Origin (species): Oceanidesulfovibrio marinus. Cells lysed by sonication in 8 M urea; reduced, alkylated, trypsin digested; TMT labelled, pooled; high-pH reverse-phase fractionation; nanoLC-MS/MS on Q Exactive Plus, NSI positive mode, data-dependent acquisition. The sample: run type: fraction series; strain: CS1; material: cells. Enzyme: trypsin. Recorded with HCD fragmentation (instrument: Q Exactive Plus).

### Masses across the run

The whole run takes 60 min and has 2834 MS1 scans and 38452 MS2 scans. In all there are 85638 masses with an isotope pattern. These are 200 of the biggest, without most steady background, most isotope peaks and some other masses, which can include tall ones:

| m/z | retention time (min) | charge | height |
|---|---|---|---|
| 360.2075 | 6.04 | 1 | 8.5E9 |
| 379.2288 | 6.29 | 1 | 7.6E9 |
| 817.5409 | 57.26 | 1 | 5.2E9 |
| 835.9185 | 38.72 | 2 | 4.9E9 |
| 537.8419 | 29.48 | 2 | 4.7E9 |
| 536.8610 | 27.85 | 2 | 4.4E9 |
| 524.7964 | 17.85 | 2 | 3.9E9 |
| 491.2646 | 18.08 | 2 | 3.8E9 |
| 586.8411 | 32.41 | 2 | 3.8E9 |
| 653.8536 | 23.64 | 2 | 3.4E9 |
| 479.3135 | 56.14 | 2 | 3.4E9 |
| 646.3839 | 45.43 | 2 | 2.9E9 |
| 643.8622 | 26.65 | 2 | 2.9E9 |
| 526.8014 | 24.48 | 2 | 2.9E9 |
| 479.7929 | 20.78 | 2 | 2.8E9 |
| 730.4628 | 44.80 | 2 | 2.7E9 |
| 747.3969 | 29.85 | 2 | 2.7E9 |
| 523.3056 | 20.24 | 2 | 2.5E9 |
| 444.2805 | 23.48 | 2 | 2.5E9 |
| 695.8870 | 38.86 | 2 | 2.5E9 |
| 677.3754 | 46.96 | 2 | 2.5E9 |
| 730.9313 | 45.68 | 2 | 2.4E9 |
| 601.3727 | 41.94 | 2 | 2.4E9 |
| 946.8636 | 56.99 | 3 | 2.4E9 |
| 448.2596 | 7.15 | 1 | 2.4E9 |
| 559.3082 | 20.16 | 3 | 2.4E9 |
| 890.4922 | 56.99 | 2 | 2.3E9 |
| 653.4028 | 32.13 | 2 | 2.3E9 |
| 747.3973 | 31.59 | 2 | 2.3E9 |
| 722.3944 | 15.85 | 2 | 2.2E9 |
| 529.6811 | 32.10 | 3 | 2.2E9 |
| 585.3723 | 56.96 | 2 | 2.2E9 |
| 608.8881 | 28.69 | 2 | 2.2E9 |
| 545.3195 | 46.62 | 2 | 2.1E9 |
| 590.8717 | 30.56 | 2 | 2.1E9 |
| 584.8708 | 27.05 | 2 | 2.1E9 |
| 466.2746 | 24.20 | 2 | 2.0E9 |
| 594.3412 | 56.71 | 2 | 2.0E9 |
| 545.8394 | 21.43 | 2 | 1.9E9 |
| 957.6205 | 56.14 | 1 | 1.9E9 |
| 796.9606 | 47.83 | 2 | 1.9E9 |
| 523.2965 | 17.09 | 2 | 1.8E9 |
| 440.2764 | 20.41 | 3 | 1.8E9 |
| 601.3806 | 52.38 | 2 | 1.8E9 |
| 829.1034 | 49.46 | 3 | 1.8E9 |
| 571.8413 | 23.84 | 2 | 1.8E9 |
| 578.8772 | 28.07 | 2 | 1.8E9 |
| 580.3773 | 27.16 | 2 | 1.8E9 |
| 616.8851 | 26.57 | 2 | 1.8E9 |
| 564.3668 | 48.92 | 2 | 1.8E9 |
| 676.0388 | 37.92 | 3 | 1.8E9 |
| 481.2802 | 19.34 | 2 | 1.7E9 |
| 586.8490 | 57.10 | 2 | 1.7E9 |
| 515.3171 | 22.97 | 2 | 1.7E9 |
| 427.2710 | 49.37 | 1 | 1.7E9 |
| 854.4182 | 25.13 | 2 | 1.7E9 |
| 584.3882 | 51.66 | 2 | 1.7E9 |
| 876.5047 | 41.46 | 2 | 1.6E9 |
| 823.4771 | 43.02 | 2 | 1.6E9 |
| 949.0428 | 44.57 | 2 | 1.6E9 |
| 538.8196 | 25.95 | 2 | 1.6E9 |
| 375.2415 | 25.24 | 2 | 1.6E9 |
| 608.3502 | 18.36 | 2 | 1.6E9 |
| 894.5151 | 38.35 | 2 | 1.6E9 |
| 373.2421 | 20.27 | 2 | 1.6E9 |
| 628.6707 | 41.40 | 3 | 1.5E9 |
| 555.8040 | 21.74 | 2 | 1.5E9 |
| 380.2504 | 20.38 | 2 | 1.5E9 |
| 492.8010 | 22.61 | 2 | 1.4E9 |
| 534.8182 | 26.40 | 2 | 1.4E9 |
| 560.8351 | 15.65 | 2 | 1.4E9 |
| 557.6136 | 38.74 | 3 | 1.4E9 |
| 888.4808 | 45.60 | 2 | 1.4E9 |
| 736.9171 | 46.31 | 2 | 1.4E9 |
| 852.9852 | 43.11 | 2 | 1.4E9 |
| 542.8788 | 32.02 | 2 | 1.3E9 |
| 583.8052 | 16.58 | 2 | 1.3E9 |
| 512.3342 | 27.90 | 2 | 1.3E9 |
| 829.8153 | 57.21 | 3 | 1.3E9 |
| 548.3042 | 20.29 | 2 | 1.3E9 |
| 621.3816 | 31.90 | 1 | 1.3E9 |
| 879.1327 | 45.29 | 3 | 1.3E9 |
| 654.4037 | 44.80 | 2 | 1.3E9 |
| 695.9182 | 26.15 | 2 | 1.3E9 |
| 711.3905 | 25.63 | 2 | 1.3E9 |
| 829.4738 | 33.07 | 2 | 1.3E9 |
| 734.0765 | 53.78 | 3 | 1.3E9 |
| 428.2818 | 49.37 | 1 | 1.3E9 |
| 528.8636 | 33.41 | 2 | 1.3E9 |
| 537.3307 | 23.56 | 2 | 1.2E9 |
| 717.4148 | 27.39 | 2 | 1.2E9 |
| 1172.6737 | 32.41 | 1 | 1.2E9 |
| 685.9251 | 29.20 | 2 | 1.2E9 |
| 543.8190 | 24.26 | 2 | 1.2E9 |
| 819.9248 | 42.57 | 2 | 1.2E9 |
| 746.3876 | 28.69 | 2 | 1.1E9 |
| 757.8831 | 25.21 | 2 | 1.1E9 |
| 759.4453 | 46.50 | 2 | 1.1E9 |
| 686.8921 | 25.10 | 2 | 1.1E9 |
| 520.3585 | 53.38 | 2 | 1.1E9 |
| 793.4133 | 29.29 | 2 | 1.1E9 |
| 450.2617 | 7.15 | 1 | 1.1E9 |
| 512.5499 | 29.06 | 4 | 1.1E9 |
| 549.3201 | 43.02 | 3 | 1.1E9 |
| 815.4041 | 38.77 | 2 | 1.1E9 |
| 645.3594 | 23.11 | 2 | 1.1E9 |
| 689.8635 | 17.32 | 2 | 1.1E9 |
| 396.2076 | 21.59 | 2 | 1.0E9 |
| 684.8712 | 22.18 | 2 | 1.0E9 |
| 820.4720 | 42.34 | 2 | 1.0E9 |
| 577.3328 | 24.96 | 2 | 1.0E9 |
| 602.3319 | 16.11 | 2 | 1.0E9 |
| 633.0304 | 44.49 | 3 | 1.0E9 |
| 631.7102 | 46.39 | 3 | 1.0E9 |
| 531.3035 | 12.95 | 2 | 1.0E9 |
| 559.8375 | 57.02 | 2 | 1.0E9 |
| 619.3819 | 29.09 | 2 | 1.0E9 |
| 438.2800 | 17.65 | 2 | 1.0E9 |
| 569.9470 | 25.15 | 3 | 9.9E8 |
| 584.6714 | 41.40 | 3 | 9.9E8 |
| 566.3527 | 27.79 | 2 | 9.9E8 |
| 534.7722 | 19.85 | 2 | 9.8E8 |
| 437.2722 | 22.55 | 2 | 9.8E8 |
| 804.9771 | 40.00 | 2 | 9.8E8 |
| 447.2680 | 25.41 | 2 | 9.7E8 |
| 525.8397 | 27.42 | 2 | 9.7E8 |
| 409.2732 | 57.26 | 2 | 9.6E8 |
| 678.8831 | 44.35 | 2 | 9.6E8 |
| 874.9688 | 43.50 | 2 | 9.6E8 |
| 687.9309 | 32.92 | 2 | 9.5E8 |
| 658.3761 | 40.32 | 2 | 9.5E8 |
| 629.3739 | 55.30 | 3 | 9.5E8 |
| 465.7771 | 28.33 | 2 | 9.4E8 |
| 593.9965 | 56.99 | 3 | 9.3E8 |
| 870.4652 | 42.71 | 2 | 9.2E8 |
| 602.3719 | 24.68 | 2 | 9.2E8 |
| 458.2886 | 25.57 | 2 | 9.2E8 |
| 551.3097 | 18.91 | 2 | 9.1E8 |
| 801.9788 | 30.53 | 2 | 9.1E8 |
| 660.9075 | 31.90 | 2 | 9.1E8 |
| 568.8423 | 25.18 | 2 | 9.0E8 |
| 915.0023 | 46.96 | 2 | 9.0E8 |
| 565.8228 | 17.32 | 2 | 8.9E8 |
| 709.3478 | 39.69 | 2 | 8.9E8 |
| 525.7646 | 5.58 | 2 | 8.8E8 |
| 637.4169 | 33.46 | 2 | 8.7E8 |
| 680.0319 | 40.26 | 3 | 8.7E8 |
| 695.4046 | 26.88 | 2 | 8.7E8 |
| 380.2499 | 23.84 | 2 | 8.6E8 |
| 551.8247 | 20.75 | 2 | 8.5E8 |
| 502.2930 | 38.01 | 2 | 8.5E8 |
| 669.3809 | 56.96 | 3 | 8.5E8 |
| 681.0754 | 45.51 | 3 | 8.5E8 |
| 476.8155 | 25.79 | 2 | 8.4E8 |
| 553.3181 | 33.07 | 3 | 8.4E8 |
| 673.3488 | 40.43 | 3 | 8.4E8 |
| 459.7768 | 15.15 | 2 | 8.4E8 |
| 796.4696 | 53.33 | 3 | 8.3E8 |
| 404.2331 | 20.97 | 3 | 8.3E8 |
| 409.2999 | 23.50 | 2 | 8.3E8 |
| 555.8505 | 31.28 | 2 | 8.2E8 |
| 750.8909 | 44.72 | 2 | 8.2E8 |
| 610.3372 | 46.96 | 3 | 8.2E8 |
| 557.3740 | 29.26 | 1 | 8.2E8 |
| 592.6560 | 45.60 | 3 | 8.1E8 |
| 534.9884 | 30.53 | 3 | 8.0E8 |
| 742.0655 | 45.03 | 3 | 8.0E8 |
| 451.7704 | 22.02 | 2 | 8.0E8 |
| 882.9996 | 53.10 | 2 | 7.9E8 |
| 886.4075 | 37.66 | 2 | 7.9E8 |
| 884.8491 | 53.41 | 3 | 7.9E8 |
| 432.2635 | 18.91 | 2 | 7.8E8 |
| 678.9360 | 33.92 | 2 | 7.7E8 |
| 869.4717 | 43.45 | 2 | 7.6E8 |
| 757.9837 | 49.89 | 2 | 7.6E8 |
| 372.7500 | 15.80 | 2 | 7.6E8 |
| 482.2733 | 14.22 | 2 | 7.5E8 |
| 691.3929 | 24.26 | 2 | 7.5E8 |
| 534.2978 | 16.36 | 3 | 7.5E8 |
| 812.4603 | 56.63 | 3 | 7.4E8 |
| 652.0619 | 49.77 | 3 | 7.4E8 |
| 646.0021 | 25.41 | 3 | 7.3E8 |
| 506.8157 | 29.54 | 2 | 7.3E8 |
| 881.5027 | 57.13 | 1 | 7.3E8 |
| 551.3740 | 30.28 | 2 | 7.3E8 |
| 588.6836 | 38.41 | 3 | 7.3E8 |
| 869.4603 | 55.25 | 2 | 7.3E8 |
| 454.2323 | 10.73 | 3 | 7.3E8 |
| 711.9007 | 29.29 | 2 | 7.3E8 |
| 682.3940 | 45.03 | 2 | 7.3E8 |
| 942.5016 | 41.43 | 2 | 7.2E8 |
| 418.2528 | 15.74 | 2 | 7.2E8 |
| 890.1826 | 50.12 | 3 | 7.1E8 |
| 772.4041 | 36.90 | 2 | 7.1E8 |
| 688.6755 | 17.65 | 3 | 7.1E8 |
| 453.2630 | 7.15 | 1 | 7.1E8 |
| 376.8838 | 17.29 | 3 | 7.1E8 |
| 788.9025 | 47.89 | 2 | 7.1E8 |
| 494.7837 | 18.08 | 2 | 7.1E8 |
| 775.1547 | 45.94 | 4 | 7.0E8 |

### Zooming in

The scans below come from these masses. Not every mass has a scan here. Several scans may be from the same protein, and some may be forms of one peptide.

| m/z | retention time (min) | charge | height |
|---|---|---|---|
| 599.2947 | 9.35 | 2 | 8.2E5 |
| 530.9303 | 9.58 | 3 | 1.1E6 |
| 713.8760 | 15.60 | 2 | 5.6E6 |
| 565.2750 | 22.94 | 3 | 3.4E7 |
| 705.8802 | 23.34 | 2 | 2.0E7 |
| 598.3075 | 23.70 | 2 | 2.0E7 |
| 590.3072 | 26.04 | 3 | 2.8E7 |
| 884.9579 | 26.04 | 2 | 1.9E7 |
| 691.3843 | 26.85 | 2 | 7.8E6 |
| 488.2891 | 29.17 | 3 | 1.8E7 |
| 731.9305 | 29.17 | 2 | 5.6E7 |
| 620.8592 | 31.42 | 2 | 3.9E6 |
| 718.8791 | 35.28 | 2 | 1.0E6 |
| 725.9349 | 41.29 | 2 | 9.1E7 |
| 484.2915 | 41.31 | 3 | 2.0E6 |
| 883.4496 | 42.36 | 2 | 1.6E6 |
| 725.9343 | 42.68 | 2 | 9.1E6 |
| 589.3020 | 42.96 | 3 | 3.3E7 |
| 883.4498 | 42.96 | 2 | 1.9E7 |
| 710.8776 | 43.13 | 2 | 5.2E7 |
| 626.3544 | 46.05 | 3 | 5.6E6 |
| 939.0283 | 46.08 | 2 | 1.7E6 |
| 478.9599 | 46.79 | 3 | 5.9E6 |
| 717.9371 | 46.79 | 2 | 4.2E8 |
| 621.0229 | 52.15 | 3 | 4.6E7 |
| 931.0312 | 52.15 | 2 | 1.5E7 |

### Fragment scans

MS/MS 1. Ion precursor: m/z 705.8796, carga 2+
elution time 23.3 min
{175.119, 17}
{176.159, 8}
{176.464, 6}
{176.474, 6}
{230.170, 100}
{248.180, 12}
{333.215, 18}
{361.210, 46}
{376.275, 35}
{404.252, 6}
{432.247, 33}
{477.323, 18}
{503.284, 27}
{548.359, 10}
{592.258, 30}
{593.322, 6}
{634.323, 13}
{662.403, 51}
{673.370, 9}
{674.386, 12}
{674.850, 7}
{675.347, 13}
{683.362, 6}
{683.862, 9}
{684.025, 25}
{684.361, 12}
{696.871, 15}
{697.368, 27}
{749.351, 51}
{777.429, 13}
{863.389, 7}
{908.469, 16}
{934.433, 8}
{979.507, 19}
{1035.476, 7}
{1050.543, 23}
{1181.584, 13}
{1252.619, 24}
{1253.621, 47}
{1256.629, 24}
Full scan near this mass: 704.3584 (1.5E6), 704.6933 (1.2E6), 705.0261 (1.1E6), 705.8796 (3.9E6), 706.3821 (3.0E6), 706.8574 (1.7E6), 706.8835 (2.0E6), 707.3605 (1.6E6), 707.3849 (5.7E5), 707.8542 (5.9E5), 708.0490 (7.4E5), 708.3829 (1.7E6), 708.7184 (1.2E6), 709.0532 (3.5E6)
Candidates:
  [TMT6plex]-MAAMDNATK[TMT6plex], near certain
Interpreted peaks: 230.170 = intact tag | 333.215 = a1+ | 361.210 = b1+ | 376.275 = y1+ | 404.252 = a2+ | 432.247 = b2+ | 477.323 = y2+ | 503.284 = b3+ | 548.359 = y3+ | 634.323 = b4+ | 662.403 = y4+ | 696.871 = p-H2O++ | 697.368 = p-NH3++ | 749.351 = b5+ | 777.429 = y5+ | 863.389 = b6+ | 908.469 = y6+ | 934.433 = b7+ | 979.507 = y7+ | 1035.476 = b8+ | 1050.543 = y8+

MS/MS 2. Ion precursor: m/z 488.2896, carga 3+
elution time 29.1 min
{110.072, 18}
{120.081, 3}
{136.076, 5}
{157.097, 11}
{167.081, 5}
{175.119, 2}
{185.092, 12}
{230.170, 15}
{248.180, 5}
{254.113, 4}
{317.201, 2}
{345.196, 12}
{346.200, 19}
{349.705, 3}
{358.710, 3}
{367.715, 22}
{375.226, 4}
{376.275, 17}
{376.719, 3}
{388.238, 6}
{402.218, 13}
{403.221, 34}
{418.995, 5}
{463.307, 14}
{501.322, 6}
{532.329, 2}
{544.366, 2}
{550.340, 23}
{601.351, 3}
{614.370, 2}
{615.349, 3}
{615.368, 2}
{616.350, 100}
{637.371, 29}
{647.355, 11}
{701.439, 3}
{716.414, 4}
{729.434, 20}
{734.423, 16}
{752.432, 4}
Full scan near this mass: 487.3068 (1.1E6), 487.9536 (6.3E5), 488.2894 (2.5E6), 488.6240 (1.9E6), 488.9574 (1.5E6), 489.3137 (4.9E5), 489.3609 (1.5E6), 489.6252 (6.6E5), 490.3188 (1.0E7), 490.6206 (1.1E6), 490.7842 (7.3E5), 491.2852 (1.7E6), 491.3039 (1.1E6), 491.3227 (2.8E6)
Candidates:
  [TMT6plex]-SALDIPSSSK[TMT6plex], near certain
Interpreted peaks: 157.097 = internal PS-CO | 167.081 = internal PS-H2O | 185.092 = internal PS | 230.170 = intact tag | 317.201 = b1+ | 358.710 = y5-H2O++ | 367.715 = y5++ | 376.275 = y1+ | 388.238 = b2+ | 463.307 = y2+ | 501.322 = b3+ | 532.329 = y3-H2O+ | 550.340 = y3+ | 616.350 = b4+ | 637.371 = y4+ | 701.439 = a5+ | 716.414 = y5-H2O+ | 729.434 = b5+ | 734.423 = y5+

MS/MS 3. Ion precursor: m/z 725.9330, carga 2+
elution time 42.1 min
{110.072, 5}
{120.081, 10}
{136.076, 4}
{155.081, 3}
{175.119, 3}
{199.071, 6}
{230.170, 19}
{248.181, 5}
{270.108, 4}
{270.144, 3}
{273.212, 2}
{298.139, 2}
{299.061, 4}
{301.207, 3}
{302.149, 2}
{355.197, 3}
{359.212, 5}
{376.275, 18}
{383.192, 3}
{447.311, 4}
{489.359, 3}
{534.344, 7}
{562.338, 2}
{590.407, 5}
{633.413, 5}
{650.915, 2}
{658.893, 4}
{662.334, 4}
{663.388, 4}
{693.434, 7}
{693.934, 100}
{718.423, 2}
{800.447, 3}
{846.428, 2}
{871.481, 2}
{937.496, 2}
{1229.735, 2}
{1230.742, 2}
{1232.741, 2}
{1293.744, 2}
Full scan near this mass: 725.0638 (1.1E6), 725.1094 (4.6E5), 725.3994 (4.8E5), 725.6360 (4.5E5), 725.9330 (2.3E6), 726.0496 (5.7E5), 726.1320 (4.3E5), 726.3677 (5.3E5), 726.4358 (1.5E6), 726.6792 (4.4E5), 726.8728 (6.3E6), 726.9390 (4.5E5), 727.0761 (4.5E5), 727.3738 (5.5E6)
Candidates:
  [TMT6plex]-EM[Oxidation]LLETLK[TMT6plex], very likely
Interpreted peaks: 230.170 = intact tag | 359.212 = b1+ | 376.275 = y1+ | 489.359 = y2+ | 590.407 = y3+ | 693.934 = p-CH4SO++

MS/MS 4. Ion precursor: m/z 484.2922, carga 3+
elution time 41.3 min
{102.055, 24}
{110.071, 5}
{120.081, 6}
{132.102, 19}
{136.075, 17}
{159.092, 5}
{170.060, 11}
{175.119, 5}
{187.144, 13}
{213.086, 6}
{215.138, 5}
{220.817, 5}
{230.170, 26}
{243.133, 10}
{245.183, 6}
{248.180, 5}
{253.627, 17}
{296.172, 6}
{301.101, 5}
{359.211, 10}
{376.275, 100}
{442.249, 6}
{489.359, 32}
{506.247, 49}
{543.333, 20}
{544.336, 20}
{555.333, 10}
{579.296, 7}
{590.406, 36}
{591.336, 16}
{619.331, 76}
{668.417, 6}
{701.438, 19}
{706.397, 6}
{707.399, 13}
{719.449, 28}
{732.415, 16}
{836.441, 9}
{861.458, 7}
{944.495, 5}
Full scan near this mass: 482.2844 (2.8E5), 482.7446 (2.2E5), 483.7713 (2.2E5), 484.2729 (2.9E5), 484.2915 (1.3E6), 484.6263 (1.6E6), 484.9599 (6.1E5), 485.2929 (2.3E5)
Same neutral mass as scan 3, in a different charge state. The peaks in common include scan 3's b1+, y1+, y2+ and y3+.
Candidates:
  [TMT6plex]-EM[Oxidation]LLETLK[TMT6plex], near certain
Interpreted peaks: 102.055 = imm. E | 187.144 = internal TL-CO | 215.138 = internal TL | 230.170 = intact tag | 243.133 = internal LE | 245.183 = y2++ | 359.211 = b1+ | 376.275 = y1+ | 442.249 = b2-CH4SO+ | 489.359 = y2+ | 506.247 = b2+ | 555.333 = b3-CH4SO+ | 590.406 = y3+ | 591.336 = a3+ | 619.331 = b3+ | 668.417 = b4-CH4SO+ | 701.438 = y4-H2O+ | 719.449 = y4+ | 732.415 = b4+ | 861.458 = b5+ | 944.495 = b6-H2O+

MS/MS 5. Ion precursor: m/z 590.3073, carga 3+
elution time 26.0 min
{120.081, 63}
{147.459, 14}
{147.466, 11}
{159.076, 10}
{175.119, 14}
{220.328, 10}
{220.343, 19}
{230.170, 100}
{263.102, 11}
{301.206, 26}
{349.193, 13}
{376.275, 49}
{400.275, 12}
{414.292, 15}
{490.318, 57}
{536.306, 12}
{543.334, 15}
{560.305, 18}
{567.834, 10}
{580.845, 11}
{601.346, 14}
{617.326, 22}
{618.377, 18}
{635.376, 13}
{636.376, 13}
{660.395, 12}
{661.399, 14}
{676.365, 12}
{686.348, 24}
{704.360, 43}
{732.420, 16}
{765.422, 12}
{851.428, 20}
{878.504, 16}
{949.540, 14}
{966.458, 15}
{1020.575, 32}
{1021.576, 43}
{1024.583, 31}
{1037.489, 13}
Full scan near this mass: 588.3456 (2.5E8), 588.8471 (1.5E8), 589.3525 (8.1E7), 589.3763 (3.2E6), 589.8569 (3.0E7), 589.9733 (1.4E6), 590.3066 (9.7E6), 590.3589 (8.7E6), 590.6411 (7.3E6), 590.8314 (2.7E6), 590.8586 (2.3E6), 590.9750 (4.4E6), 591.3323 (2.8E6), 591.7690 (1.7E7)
Candidates:
  [TMT6plex]-GLC[Carbamidomethyl]GSFN[Deamidated]ANQNK[TMT6plex], near certain
Interpreted peaks: 120.081 = imm. F | 230.170 = intact tag | 263.102 = internal FN[Deamidated] | 376.275 = y1+ | 400.275 = b2+ | 490.318 = y2+ | 560.305 = b3+ | 601.346 = y3-NH3+ | 617.326 = b4+ | 618.377 = y3+ | 676.365 = a5+ | 686.348 = b5-H2O+ | 704.360 = b5+ | 732.420 = y4+ | 851.428 = b6+ | 966.458 = b7+ | 1037.489 = b8+

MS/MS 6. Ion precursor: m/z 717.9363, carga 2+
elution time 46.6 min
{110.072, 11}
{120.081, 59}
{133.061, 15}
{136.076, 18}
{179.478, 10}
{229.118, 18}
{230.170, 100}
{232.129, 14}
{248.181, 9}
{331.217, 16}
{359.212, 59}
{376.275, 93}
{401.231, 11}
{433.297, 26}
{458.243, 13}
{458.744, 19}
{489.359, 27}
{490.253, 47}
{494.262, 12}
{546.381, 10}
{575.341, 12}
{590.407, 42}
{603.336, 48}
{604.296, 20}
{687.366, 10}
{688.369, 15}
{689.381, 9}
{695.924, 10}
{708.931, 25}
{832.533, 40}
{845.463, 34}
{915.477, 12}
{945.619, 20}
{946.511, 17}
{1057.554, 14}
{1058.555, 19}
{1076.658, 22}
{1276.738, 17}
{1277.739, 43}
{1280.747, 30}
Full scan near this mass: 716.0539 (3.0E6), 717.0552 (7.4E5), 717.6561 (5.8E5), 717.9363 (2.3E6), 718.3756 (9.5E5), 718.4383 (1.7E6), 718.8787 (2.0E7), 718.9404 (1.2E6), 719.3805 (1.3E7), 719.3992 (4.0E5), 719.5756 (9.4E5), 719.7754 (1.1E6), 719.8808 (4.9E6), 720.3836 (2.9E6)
Relative to scan 3, the neutral mass is about 15.99 Da lighter. The peaks in common include that scan's b1+, y1+, y2+ and y3+.
Candidates:
  [TMT6plex]-EMLLETLK[TMT6plex], near certain
Interpreted peaks: 230.170 = intact tag | 331.217 = a1+ | 359.212 = b1+ | 376.275 = y1+ | 489.359 = y2+ | 490.253 = b2+ | 575.341 = a3+ | 590.407 = y3+ | 603.336 = b3+ | 708.931 = p-H2O++ | 832.533 = y5+ | 845.463 = b5+ | 945.619 = y6+ | 946.511 = b6+ | 1076.658 = y7+

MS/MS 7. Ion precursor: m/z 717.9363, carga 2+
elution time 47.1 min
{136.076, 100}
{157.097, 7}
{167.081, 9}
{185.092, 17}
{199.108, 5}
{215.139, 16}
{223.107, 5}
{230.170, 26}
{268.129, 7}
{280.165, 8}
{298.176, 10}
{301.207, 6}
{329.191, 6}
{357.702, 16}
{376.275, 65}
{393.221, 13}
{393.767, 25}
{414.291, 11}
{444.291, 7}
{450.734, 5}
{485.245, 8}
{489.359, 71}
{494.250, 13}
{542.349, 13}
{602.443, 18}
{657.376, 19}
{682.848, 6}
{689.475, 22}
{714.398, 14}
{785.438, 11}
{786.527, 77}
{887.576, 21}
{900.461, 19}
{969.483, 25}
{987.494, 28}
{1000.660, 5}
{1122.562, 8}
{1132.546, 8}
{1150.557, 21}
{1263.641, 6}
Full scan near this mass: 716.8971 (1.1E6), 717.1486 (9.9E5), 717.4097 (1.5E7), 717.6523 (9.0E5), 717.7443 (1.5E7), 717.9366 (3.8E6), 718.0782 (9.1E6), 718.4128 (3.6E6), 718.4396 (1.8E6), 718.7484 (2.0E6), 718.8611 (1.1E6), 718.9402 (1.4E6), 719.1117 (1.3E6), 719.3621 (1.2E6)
Candidates:
  [TMT6plex]-EMLLETLK[TMT6plex], toss-up
  [TMT6plex]-DLESASLLK[TMT6plex] picked at isotope +1, long shot
More than one sequence is compatible with the scan.
Interpreted peaks under the best match: 230.170 = intact tag | 376.275 = y1+ | 489.359 = y2+

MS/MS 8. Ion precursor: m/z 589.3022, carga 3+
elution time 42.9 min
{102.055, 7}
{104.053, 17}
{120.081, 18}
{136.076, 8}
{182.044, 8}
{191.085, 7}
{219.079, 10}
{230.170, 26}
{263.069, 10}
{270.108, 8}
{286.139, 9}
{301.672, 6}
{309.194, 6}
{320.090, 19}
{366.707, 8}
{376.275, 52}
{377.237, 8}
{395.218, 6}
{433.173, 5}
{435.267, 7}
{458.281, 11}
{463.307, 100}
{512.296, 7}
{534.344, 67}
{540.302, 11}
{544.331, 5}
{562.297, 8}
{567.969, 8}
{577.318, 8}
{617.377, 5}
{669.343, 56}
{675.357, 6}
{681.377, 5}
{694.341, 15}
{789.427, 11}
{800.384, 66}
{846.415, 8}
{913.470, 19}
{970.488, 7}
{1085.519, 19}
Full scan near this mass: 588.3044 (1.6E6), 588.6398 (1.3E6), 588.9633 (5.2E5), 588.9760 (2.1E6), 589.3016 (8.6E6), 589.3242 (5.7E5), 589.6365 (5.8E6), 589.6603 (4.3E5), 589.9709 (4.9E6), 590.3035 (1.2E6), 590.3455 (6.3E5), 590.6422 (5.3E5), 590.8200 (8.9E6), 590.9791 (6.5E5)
Candidates:
  [TMT6plex]-FYEMLGDM[Oxidation]ASK[TMT6plex], near certain
Interpreted peaks: 102.055 = imm. E | 104.053 = imm. M | 120.081 = imm. F | 136.076 = imm. Y | 191.085 = internal M[Oxidation]A-CO | 219.079 = internal M[Oxidation]A | 230.170 = intact tag | 263.069 = internal DM[Oxidation] | 286.139 = internal LGD | 320.090 = internal GDM[Oxidation] | 376.275 = y1+ | 377.237 = b1+ | 433.173 = internal LGDM[Oxidation] | 463.307 = y2+ | 534.344 = y3+ | 540.302 = b2+ | 567.969 = p-CH4SO+++ | 617.377 = y4-CH4SO+ | 669.343 = b3+ | 681.377 = y4+ | 789.427 = y6-CH4SO+ | 800.384 = b4+ | 913.470 = b5+ | 970.488 = b6+ | 1085.519 = b7+

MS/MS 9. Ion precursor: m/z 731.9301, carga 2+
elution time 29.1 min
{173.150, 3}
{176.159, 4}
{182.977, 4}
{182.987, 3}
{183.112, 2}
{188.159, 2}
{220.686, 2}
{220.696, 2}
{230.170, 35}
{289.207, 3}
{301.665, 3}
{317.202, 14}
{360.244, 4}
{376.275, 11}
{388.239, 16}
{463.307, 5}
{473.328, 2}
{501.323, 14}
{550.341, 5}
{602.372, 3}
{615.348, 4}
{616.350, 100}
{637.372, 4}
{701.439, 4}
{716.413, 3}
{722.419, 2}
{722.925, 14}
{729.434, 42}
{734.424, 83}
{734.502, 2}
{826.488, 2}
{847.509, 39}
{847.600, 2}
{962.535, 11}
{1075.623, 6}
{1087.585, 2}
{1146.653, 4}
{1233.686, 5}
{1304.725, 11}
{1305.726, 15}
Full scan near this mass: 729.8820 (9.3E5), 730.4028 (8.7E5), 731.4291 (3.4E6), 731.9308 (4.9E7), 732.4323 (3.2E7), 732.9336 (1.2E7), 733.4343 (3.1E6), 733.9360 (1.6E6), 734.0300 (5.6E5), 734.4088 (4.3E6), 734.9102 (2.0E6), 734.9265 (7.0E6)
The same neutral mass as scan 2, in a different charge state and at about the same time. The peaks in common include that scan's b3+, b4+, b5+, y1+, y2+, y3+, y4+ and y5+.
Candidates:
  [TMT6plex]-SALDIPSSSK[TMT6plex], near certain
Interpreted peaks: 230.170 = intact tag | 289.207 = a1+ | 317.202 = b1+ | 360.244 = a2+ | 376.275 = y1+ | 388.239 = b2+ | 463.307 = y2+ | 473.328 = a3+ | 501.323 = b3+ | 550.341 = y3+ | 616.350 = b4+ | 637.372 = y4+ | 701.439 = a5+ | 716.413 = y5-H2O+ | 722.925 = p-H2O++ | 729.434 = b5+ | 734.424 = y5+ | 826.488 = b6+ | 847.509 = y6+ | 962.535 = y7+ | 1075.623 = y8+ | 1087.585 = b9+ | 1146.653 = y9+

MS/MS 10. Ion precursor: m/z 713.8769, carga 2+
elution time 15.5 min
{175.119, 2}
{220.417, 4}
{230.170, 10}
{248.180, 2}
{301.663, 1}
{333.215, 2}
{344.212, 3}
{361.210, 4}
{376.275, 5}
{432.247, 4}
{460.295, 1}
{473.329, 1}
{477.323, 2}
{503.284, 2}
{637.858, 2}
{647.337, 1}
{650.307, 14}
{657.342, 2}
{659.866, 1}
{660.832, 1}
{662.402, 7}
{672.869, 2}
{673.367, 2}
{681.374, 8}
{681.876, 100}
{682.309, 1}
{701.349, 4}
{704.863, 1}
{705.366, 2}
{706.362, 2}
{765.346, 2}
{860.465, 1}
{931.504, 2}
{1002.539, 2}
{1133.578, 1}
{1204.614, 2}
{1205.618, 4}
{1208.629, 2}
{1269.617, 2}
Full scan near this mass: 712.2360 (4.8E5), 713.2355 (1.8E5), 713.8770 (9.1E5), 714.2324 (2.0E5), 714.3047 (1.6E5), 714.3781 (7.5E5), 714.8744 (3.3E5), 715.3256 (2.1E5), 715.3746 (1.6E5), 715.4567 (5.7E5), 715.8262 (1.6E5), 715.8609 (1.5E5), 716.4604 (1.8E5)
Relative to scan 1, this peptide measures about 15.99 Da heavier. Recurring here: that scan's b1+, b2+, b3+, y1+, y2+ and y4+. Moved by the same mass: that scan's b5+ to 765.346.
Candidates:
  [TMT6plex]-MAAM[Oxidation]DNATK[TMT6plex], near certain
Interpreted peaks: 230.170 = intact tag | 333.215 = a1+ | 361.210 = b1+ | 376.275 = y1+ | 432.247 = b2+ | 460.295 = y2-NH3+ | 477.323 = y2+ | 503.284 = b3+ | 662.402 = y4+ | 681.876 = p-CH4SO++ | 701.349 = b5-CH4SO+ | 704.863 = p-H2O++ | 705.366 = p-NH3++ | 765.346 = b5+ | 860.465 = y6-CH4SO+ | 931.504 = y7-CH4SO+ | 1002.539 = y8-CH4SO+

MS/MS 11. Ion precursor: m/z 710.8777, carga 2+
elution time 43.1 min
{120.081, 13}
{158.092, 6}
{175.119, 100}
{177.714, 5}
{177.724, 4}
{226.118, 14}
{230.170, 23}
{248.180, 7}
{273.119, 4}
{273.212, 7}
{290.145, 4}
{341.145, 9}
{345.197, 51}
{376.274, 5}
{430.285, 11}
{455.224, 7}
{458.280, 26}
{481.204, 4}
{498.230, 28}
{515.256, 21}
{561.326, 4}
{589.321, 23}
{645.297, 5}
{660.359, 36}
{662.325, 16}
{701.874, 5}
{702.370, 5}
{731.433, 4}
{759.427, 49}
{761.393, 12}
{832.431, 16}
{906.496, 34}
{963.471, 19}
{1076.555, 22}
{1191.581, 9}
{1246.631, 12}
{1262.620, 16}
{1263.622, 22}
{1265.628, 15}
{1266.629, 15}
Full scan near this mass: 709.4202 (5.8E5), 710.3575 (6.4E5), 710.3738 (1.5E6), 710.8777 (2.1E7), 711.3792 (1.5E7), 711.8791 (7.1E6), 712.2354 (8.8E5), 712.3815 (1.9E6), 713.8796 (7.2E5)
Candidates:
  [TMT6plex]-DLMAVFPQDR, near certain
Interpreted peaks: 120.081 = imm. F | 158.092 = y1-NH3+ | 175.119 = y1+ | 226.118 = internal PQ | 230.170 = intact tag | 273.119 = y2-NH3+ | 290.145 = y2+ | 341.145 = internal PQD | 345.197 = b1+ | 430.285 = a2+ | 458.280 = b2+ | 498.230 = y4-NH3+ | 515.256 = y4+ | 561.326 = a3+ | 589.321 = b3+ | 645.297 = y5-NH3+ | 660.359 = b4+ | 662.325 = y5+ | 701.874 = p-H2O++ | 702.370 = p-NH3++ | 731.433 = a5+ | 759.427 = b5+ | 761.393 = y6+ | 832.431 = y7+ | 906.496 = b6+ | 963.471 = y8+ | 1076.555 = y9+ | 1246.631 = b9+

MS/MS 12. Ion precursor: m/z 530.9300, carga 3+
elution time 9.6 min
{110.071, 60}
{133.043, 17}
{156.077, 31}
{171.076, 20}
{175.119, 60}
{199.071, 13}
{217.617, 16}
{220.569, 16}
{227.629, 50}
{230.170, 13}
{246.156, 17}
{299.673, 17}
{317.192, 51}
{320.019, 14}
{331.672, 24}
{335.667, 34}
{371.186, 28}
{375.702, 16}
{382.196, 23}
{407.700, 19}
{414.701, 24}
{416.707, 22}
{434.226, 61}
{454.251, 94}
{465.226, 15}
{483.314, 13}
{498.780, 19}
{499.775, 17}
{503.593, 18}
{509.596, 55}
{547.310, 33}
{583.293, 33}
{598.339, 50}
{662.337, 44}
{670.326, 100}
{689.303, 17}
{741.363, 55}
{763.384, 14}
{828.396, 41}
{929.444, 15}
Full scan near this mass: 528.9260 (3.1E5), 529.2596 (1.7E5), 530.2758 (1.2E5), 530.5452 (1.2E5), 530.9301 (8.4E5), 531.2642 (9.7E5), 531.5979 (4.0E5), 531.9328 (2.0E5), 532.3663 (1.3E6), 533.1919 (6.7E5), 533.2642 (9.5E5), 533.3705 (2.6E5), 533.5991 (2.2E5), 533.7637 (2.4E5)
Candidates:
  [TMT6plex]-GM[Oxidation]LDTSASEHAAR, near certain
Interpreted peaks: 110.071 = imm. H | 175.119 = y1+ | 227.629 = y4++ | 230.170 = intact tag | 246.156 = y2+ | 317.192 = y3+ | 335.667 = y6++ | 371.186 = y7++ | 414.701 = y8++ | 434.226 = b2+ | 454.251 = y4+ | 465.226 = y9++ | 483.314 = b3-CH4SO+ | 509.596 = p-CH4SO+++ | 547.310 = b3+ | 583.293 = y5+ | 598.339 = b4-CH4SO+ | 662.337 = b4+ | 670.326 = y6+ | 741.363 = y7+ | 763.384 = b5+ | 828.396 = y8+ | 929.444 = y9+

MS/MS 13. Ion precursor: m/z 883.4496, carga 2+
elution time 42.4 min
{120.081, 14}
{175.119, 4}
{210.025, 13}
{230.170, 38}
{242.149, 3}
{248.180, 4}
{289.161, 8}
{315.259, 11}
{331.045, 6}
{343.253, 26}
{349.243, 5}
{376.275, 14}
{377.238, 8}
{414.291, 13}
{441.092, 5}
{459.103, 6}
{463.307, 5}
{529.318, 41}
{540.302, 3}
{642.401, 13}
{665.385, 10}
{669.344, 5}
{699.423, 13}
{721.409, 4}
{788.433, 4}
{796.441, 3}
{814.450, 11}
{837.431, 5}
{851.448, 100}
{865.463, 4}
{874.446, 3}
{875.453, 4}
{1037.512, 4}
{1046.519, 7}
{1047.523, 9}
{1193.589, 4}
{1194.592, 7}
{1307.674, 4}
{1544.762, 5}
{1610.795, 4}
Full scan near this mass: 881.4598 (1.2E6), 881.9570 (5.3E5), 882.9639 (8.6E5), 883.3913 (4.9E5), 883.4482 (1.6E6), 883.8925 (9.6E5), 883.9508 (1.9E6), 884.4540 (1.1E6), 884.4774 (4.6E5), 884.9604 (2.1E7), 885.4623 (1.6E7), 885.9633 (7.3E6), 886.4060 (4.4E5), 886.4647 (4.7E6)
The same neutral mass as scan 8, at another charge. A modification may sit on another residue here, which would move the fragments between the two sites. Shared peaks include that scan's b1+, b2+, b3+, y1+ and y2+.
Candidates:
  [TMT6plex]-FYEM[Oxidation]LGDMASK[TMT6plex], near certain
Interpreted peaks: 120.081 = imm. F | 230.170 = intact tag | 349.243 = a1+ | 376.275 = y1+ | 377.238 = b1+ | 463.307 = y2+ | 540.302 = b2+ | 665.385 = y4+ | 669.344 = b3+ | 837.431 = y6+ | 851.448 = p-CH4SO++ | 865.463 = b5-CH4SO+ | 874.446 = p-H2O++ | 1037.512 = b7-CH4SO+

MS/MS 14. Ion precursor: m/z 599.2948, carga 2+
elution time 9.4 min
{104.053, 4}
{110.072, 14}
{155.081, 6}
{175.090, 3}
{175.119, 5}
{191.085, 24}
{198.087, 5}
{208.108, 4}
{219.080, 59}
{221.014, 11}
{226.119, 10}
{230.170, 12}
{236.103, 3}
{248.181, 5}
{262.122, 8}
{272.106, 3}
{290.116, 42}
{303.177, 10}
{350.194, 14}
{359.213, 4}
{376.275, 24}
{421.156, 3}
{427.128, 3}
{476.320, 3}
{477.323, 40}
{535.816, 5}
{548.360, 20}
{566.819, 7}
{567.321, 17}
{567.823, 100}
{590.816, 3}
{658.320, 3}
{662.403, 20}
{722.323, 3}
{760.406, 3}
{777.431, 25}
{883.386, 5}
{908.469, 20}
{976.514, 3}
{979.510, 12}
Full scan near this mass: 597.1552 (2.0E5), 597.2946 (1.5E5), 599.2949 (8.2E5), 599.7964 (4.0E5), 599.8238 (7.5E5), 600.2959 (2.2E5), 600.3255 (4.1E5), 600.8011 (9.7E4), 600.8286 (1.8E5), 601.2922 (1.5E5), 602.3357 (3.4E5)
Compared with scan 10, the neutral mass is about 229.16 Da lighter. Shared peaks include scan 10's y1+, y2+ and y4+.
Candidates:
  M[Oxidation]AAMDNATK[TMT6plex], near certain
Interpreted peaks: 104.053 = imm. M | 155.081 = b2-CH4SO+ | 191.085 = a2+ | 219.080 = b2+ | 226.119 = b3-CH4SO+ | 230.170 = intact tag | 262.122 = a3+ | 272.106 = b3-H2O+ | 290.116 = b3+ | 376.275 = y1+ | 421.156 = b4+ | 477.323 = y2+ | 548.360 = y3+ | 662.403 = y4+ | 760.406 = y5-NH3+ | 777.431 = y5+ | 908.469 = y6+ | 979.510 = y7+

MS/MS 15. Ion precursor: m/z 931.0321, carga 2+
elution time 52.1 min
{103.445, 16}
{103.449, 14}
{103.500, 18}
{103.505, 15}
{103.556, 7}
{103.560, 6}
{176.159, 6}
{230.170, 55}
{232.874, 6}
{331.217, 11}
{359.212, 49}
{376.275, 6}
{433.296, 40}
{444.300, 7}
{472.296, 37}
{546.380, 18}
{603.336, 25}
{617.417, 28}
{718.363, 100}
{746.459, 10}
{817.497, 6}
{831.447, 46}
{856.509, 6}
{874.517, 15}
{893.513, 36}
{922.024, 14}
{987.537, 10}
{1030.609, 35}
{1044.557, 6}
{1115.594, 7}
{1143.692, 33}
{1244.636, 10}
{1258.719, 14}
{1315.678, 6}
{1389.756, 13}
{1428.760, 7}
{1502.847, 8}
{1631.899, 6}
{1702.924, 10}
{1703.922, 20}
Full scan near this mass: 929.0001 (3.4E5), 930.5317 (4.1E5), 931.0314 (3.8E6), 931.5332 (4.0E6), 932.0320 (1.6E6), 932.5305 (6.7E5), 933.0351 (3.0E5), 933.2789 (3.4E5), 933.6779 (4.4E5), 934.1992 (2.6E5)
Candidates:
  [TMT6plex]-ELMDIVGGAEALK[TMT6plex]G, near certain
Interpreted peaks: 230.170 = intact tag | 331.217 = a1+ | 359.212 = b1+ | 433.296 = y2+ | 444.300 = a2+ | 472.296 = b2+ | 546.380 = y3+ | 603.336 = b3+ | 617.417 = y4+ | 718.363 = b4+ | 746.459 = y5+ | 817.497 = y6+ | 831.447 = b5+ | 856.509 = y7-H2O+ | 874.517 = y7+ | 893.513 = b13++ | 922.024 = p-H2O++ | 987.537 = b7+ | 1030.609 = y9+ | 1044.557 = b8+ | 1115.594 = b9+ | 1143.692 = y10+ | 1244.636 = b10+ | 1258.719 = y11+ | 1315.678 = b11+ | 1389.756 = y12+ | 1428.760 = b12+ | 1502.847 = y13+

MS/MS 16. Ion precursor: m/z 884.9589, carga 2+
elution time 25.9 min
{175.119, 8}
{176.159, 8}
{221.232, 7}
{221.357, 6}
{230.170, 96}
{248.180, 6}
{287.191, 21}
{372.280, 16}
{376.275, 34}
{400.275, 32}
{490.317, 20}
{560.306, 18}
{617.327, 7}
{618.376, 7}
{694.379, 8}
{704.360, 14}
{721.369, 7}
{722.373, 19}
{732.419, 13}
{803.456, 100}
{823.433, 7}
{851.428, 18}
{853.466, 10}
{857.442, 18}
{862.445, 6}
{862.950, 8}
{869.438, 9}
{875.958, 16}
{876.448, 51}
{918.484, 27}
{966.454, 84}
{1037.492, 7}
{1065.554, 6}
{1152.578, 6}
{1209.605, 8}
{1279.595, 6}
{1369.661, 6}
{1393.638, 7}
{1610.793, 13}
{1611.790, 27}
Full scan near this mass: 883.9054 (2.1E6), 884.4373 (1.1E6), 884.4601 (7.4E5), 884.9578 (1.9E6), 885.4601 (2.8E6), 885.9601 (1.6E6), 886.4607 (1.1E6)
The same neutral mass as scan 5, at another charge and at about the same time. Recurring here: that scan's b5+, b6+, b7+, b8+, y1+, y2+, y3+ and y4+.
Candidates:
  [TMT6plex]-GLC[Carbamidomethyl]GSFN[Deamidated]ANQNK[TMT6plex], near certain
Interpreted peaks: 230.170 = intact tag | 287.191 = b1+ | 372.280 = a2+ | 376.275 = y1+ | 400.275 = b2+ | 490.317 = y2+ | 560.306 = b3+ | 617.327 = b4+ | 618.376 = y3+ | 704.360 = b5+ | 732.419 = y4+ | 803.456 = y5+ | 823.433 = a6+ | 851.428 = b6+ | 875.958 = p-H2O++ | 876.448 = p-NH3++ | 918.484 = y6+ | 966.454 = b7+ | 1037.492 = b8+ | 1065.554 = y7+ | 1152.578 = y8+ | 1209.605 = y9+ | 1279.595 = b10+ | 1393.638 = b11+

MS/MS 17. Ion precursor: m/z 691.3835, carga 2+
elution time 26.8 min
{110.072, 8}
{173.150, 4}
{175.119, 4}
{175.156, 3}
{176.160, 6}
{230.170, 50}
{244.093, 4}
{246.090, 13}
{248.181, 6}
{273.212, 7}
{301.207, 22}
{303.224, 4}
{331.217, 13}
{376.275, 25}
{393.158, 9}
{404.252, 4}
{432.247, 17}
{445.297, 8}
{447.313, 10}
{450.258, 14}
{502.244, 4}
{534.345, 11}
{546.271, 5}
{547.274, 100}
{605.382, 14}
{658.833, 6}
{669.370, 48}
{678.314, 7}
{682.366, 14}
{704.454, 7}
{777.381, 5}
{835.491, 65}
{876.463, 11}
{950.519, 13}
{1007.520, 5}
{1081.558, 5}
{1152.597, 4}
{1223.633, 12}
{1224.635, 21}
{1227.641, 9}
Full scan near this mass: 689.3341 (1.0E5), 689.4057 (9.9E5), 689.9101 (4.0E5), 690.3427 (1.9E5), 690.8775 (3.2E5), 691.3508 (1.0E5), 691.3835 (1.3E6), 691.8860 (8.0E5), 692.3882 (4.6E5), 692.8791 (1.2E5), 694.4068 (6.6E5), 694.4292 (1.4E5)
Candidates:
  [TMT6plex]-AMN[Deamidated]MVASAK[TMT6plex], near certain
Interpreted peaks: 230.170 = intact tag | 273.212 = a1+ | 301.207 = b1+ | 376.275 = y1+ | 404.252 = a2+ | 432.247 = b2+ | 447.313 = y2+ | 534.345 = y3+ | 547.274 = b3+ | 605.382 = y4+ | 678.314 = b4+ | 704.454 = y5+ | 777.381 = b5+ | 835.491 = y6+ | 950.519 = y7+ | 1081.558 = y8+

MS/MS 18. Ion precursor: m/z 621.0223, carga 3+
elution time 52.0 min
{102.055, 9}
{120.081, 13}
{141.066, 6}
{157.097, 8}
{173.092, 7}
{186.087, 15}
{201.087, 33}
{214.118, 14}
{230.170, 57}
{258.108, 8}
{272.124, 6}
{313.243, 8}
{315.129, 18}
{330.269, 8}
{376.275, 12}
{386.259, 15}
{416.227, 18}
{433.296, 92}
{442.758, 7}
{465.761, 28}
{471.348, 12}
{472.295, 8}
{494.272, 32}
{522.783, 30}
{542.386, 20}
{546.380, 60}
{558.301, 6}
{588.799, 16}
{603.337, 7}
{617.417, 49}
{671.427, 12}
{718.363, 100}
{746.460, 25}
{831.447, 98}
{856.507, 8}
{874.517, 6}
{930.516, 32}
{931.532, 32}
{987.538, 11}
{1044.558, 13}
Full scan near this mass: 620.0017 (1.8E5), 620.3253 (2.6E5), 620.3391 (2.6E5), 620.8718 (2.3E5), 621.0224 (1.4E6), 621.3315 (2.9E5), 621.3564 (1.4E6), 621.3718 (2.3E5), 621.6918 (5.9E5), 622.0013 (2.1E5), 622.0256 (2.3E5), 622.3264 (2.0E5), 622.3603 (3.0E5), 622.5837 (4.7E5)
The same neutral mass as scan 15, at another charge and at about the same time. Recurring here: scan 15's b5+, b7+, b8+, y2+, y3+, y4+, y5+ and y7+.
Candidates:
  [TMT6plex]-ELMDIVGGAEALK[TMT6plex]G, near certain
Interpreted peaks: 102.055 = imm. E | 157.097 = internal VG | 173.092 = internal AE-CO | 186.087 = internal GGA | 201.087 = internal AE | 214.118 = internal VGG | 230.170 = intact tag | 258.108 = internal GAE | 272.124 = internal AEA | 315.129 = internal GGAE | 433.296 = y2+ | 471.348 = internal LK[TMT6plex] | 472.295 = b2+ | 542.386 = internal ALK[TMT6plex] | 546.380 = y3+ | 603.337 = b3+ | 617.417 = y4+ | 671.427 = internal EALK[TMT6plex] | 718.363 = b4+ | 746.460 = y5+ | 831.447 = b5+ | 856.507 = y7-H2O+ | 874.517 = y7+ | 930.516 = b6+ | 931.532 = y8+ | 987.538 = b7+ | 1044.558 = b8+

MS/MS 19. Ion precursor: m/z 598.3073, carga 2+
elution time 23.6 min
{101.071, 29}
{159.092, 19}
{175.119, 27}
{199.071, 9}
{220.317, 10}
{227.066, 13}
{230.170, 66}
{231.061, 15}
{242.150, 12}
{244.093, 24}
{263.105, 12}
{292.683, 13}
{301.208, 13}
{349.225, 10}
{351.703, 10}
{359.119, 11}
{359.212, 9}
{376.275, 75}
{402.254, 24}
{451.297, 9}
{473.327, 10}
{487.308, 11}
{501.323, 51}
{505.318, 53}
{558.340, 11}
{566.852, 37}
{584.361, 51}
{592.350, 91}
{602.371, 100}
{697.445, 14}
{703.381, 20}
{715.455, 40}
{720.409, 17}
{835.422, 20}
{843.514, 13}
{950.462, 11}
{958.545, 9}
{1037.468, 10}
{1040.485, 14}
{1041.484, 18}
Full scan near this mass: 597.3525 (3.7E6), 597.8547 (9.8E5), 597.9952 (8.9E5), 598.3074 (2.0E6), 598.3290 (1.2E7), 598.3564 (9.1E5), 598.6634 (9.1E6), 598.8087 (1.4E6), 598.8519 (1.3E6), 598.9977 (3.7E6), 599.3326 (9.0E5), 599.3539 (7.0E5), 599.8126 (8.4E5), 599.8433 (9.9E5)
Candidates:
  [TMT6plex]-EFSQNWR, very likely
Interpreted peaks: 101.071 = imm. Q | 159.092 = imm. W | 175.119 = y1+ | 230.170 = intact tag | 359.212 = b1+ | 835.422 = b5+
Likely co-fragmented peptide: [TMT6plex]-ATVTLQDDQSEK[TMT6plex], charge 3, m/z 598.33; its peaks: 376.275 = y1+ | 402.254 = b2+ | 501.323 = b3+ | 505.318 = y2+ | 592.350 = y3+ | 602.371 = b4+ | 715.455 = b5+ | 720.409 = y4+ | 843.514 = b6+ | 950.462 = y6+ | 958.545 = b7+

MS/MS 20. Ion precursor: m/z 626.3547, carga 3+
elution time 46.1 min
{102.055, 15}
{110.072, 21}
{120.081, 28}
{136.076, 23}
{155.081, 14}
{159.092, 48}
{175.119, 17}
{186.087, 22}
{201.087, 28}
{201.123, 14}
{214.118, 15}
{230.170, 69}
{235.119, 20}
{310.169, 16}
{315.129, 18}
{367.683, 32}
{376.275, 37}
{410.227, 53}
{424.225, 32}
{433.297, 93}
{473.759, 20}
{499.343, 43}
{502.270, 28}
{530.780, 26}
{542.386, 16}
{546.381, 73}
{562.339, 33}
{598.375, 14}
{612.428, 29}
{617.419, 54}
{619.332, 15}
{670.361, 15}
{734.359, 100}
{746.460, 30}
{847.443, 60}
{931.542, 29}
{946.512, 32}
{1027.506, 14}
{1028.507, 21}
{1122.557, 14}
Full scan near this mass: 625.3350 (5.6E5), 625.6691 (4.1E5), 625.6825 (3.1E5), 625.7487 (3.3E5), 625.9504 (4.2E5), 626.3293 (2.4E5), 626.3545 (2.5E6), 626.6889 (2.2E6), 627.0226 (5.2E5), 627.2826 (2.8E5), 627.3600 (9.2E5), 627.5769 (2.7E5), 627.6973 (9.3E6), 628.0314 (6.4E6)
Relative to scan 15, this peptide measures about 15.99 Da heavier. Recurring here: that scan's y2+, y3+, y4+ and y5+. Moved by the same mass: that scan's b3+ to 619.332, b4+ to 734.359, b5+ to 847.443.
Candidates:
  [TMT6plex]-ELM[Oxidation]DIVGGAEALK[TMT6plex]G, near certain
Interpreted peaks: 102.055 = imm. E | 186.087 = internal GGA | 214.118 = internal VGG | 230.170 = intact tag | 315.129 = internal GGAE | 433.297 = y2+ | 542.386 = internal ALK[TMT6plex] | 546.381 = y3+ | 617.419 = y4+ | 619.332 = b3+ | 670.361 = b4-CH4SO+ | 734.359 = b4+ | 746.460 = y5+ | 847.443 = b5+ | 931.542 = y8+ | 946.512 = b6+

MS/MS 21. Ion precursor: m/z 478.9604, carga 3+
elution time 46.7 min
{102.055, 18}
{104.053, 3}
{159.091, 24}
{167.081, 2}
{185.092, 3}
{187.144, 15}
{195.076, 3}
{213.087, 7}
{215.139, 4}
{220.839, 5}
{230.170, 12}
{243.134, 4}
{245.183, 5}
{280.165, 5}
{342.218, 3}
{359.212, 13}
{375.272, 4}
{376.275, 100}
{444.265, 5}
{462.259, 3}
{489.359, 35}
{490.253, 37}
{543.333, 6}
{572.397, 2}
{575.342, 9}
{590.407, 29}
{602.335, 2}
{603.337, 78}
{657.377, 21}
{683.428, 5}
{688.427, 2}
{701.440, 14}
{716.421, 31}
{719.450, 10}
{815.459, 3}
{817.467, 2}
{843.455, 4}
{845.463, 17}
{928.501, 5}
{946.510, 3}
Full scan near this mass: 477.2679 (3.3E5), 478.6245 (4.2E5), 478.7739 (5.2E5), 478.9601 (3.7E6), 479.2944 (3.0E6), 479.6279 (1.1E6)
Same neutral mass as scan 6, at another charge and at about the same time. Recurring here: scan 6's b1+, b2+, b3+, b5+, b6+, y1+, y2+ and y3+.
Candidates:
  [TMT6plex]-EMLLETLK[TMT6plex], near certain
Interpreted peaks: 102.055 = imm. E | 104.053 = imm. M | 187.144 = internal TL-CO | 215.139 = internal TL | 230.170 = intact tag | 243.134 = internal LE | 245.183 = y2++ | 359.212 = b1+ | 376.275 = y1+ | 462.259 = a2+ | 489.359 = y2+ | 490.253 = b2+ | 572.397 = y3-H2O+ | 575.342 = a3+ | 590.407 = y3+ | 603.337 = b3+ | 688.427 = a4+ | 701.440 = y4-H2O+ | 716.421 = b4+ | 719.450 = y4+ | 817.467 = a5+ | 845.463 = b5+ | 928.501 = b6-H2O+ | 946.510 = b6+

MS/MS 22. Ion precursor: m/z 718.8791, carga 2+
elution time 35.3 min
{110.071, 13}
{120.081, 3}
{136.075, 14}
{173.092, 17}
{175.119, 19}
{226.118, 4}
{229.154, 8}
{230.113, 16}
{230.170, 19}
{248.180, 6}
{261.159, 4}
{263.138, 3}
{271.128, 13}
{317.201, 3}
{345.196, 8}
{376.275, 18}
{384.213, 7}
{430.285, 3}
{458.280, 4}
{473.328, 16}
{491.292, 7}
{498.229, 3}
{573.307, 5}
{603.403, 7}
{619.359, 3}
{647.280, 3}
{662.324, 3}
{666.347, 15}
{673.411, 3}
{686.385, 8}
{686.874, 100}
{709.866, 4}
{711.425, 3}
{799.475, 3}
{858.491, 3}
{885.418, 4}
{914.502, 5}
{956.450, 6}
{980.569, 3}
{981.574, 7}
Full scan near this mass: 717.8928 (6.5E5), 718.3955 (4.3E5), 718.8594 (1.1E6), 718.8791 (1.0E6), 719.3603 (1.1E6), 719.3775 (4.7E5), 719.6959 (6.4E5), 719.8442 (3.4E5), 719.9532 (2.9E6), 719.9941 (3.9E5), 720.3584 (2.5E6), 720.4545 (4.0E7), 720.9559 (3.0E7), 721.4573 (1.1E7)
Against scan 11, this peptide measures about 16.00 Da heavier. Recurring here: that scan's b1+, b2+, y1+ and y5+.
Candidates:
  [TMT6plex]-DLM[Oxidation]AVFPQDR, very likely
Interpreted peaks: 120.081 = imm. F | 175.119 = y1+ | 230.170 = intact tag | 317.201 = a1+ | 345.196 = b1+ | 430.285 = a2+ | 458.280 = b2+ | 498.229 = y4-NH3+ | 662.324 = y5+ | 686.874 = p-CH4SO++ | 709.866 = p-H2O++ | 711.425 = b5-CH4SO+ | 858.491 = b6-CH4SO+

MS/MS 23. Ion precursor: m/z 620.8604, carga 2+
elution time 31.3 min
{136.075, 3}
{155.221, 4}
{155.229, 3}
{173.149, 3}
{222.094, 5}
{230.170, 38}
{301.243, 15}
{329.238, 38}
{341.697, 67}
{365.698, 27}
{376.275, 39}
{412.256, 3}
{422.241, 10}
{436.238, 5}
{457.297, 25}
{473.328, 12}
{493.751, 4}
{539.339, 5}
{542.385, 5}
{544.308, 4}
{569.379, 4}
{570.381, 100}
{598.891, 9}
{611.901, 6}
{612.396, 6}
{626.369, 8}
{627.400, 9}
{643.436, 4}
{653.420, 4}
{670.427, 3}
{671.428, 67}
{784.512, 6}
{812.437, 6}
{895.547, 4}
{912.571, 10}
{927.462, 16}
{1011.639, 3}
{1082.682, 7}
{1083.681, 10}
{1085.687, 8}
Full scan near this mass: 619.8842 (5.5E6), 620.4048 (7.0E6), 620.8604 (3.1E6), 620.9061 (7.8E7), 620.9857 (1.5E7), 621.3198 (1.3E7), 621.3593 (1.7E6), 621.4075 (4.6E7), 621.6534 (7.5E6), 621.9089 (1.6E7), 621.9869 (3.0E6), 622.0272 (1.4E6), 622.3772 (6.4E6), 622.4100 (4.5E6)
Candidates: no confident match

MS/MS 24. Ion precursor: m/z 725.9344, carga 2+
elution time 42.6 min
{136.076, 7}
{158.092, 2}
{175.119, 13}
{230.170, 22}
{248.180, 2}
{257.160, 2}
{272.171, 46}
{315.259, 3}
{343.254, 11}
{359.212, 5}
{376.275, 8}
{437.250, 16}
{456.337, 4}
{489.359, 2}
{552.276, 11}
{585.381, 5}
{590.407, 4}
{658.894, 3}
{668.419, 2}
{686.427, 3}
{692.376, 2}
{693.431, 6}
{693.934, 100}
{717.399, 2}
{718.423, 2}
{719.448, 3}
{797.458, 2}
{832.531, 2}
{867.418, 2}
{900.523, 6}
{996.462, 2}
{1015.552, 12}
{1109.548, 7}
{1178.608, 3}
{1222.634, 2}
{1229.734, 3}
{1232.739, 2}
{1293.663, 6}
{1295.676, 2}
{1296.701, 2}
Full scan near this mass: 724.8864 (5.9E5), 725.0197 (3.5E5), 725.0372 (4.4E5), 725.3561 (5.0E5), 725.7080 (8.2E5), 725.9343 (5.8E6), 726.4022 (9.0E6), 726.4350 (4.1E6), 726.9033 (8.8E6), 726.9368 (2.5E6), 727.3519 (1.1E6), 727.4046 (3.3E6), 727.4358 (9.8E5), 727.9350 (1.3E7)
The same neutral mass as scan 4, at another charge. The peaks in common include scan 4's b1+, y1+, y2+, y3+ and y4+.
Candidates:
  [TMT6plex]-EM[Oxidation]LLETLK[TMT6plex], very likely
Interpreted peaks: 230.170 = intact tag | 359.212 = b1+ | 376.275 = y1+ | 489.359 = y2+ | 590.407 = y3+ | 668.419 = b4-CH4SO+ | 693.934 = p-CH4SO++ | 719.448 = y4+ | 797.458 = b5-CH4SO+ | 832.531 = y5+

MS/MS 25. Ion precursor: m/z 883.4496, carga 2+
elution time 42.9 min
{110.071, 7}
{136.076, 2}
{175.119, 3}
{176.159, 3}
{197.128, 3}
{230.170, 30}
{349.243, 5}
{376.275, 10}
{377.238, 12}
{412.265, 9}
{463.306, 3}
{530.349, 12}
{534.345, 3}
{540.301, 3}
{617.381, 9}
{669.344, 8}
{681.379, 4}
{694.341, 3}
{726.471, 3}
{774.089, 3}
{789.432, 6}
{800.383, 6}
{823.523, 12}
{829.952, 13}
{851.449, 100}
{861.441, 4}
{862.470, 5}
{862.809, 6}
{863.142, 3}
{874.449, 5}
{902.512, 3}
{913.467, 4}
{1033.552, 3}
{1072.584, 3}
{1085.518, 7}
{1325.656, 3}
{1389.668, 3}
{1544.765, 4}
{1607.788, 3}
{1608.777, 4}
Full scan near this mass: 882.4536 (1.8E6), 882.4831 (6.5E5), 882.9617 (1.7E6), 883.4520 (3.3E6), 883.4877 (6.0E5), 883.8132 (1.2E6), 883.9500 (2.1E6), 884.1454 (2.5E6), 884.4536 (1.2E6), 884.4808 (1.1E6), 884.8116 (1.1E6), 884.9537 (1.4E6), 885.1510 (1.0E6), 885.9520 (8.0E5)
Same precursor as scan 13. A modification may sit on another residue here, which would move the fragments between the two sites. Shared peaks include scan 13's b1+, b2+, b3+, y1+ and y2+.
Candidates:
  [TMT6plex]-FYEMLGDM[Oxidation]ASK[TMT6plex], near certain
Interpreted peaks: 136.076 = imm. Y | 230.170 = intact tag | 349.243 = a1+ | 376.275 = y1+ | 377.238 = b1+ | 463.306 = y2+ | 534.345 = y3+ | 540.301 = b2+ | 617.381 = y4-CH4SO+ | 669.344 = b3+ | 681.379 = y4+ | 789.432 = y6-CH4SO+ | 800.383 = b4+ | 851.449 = p-CH4SO++ | 874.449 = p-H2O++ | 902.512 = y7-CH4SO+ | 913.467 = b5+ | 1033.552 = y8-CH4SO+ | 1085.518 = b7+ | 1325.656 = y10-CH4SO+ | 1389.668 = y10+

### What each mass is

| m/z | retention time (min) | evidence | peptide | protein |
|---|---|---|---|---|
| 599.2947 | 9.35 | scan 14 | M[Oxidation]AAMDNATK[TMT6plex] | atpG |
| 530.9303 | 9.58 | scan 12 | [TMT6plex]-GM[Oxidation]LDTSASEHAAR | atpG |
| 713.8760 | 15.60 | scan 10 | [TMT6plex]-MAAM[Oxidation]DNATK[TMT6plex] | atpG |
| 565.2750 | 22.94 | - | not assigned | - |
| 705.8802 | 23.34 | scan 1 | [TMT6plex]-MAAMDNATK[TMT6plex] | atpG |
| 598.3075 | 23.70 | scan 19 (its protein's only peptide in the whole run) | [TMT6plex]-EFSQNWR | Uncharacterized protein (A0ABX6NE72) (rests on one peptide) |
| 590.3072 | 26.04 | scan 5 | [TMT6plex]-GLC[Carbamidomethyl]GSFN[Deamidated]ANQNK[TMT6plex] | atpG |
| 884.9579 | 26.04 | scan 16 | [TMT6plex]-GLC[Carbamidomethyl]GSFN[Deamidated]ANQNK[TMT6plex] | atpG |
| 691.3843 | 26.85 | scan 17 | [TMT6plex]-AMN[Deamidated]MVASAK[TMT6plex] | atpG |
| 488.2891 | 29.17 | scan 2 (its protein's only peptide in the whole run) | [TMT6plex]-SALDIPSSSK[TMT6plex] | rpoN (rests on one peptide) |
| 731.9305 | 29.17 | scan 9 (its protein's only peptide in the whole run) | [TMT6plex]-SALDIPSSSK[TMT6plex] | rpoN (rests on one peptide) |
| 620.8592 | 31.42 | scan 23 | not assigned | - |
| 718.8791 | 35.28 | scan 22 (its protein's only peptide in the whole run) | [TMT6plex]-DLM[Oxidation]AVFPQDR | nth (rests on one peptide) |
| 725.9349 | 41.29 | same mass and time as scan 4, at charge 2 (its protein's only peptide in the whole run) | [TMT6plex]-EM[Oxidation]LLETLK[TMT6plex] | Response regulator (A0A6P1ZPK3) (rests on one peptide) |
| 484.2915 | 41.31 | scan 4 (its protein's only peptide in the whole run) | [TMT6plex]-EM[Oxidation]LLETLK[TMT6plex] | Response regulator (A0A6P1ZPK3) (rests on one peptide) |
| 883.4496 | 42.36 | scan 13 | [TMT6plex]-FYEM[Oxidation]LGDMASK[TMT6plex] | atpG |
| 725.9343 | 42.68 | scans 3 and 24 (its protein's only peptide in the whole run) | [TMT6plex]-EM[Oxidation]LLETLK[TMT6plex] | Response regulator (A0A6P1ZPK3) (rests on one peptide) |
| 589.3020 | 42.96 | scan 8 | [TMT6plex]-FYEMLGDM[Oxidation]ASK[TMT6plex] | atpG |
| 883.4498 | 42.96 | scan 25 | [TMT6plex]-FYEMLGDM[Oxidation]ASK[TMT6plex] | atpG |
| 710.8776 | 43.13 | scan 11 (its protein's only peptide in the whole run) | [TMT6plex]-DLMAVFPQDR | nth (rests on one peptide) |
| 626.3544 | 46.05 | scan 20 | [TMT6plex]-ELM[Oxidation]DIVGGAEALK[TMT6plex]G | atpG |
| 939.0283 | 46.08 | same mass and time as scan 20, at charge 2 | [TMT6plex]-ELM[Oxidation]DIVGGAEALK[TMT6plex]G | atpG |
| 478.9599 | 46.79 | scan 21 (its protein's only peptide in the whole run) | [TMT6plex]-EMLLETLK[TMT6plex] | Response regulator (A0A6P1ZPK3) (rests on one peptide) |
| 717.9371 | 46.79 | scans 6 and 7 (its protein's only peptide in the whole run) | [TMT6plex]-EMLLETLK[TMT6plex] | Response regulator (A0A6P1ZPK3) (rests on one peptide) |
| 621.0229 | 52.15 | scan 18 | [TMT6plex]-ELMDIVGGAEALK[TMT6plex]G | atpG |
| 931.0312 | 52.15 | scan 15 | [TMT6plex]-ELMDIVGGAEALK[TMT6plex]G | atpG |

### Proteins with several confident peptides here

- Scans 1, 5, 8, 10, 12, 13, 14, 15, 16, 17, 18, 20 and 25: 6 peptides of ATP synthase gamma chain (atpG, A0A6P1ZK43). These scans cover residues 23-31, 49-59, 87-98, 237-258 and 282-295 of its 295 residues.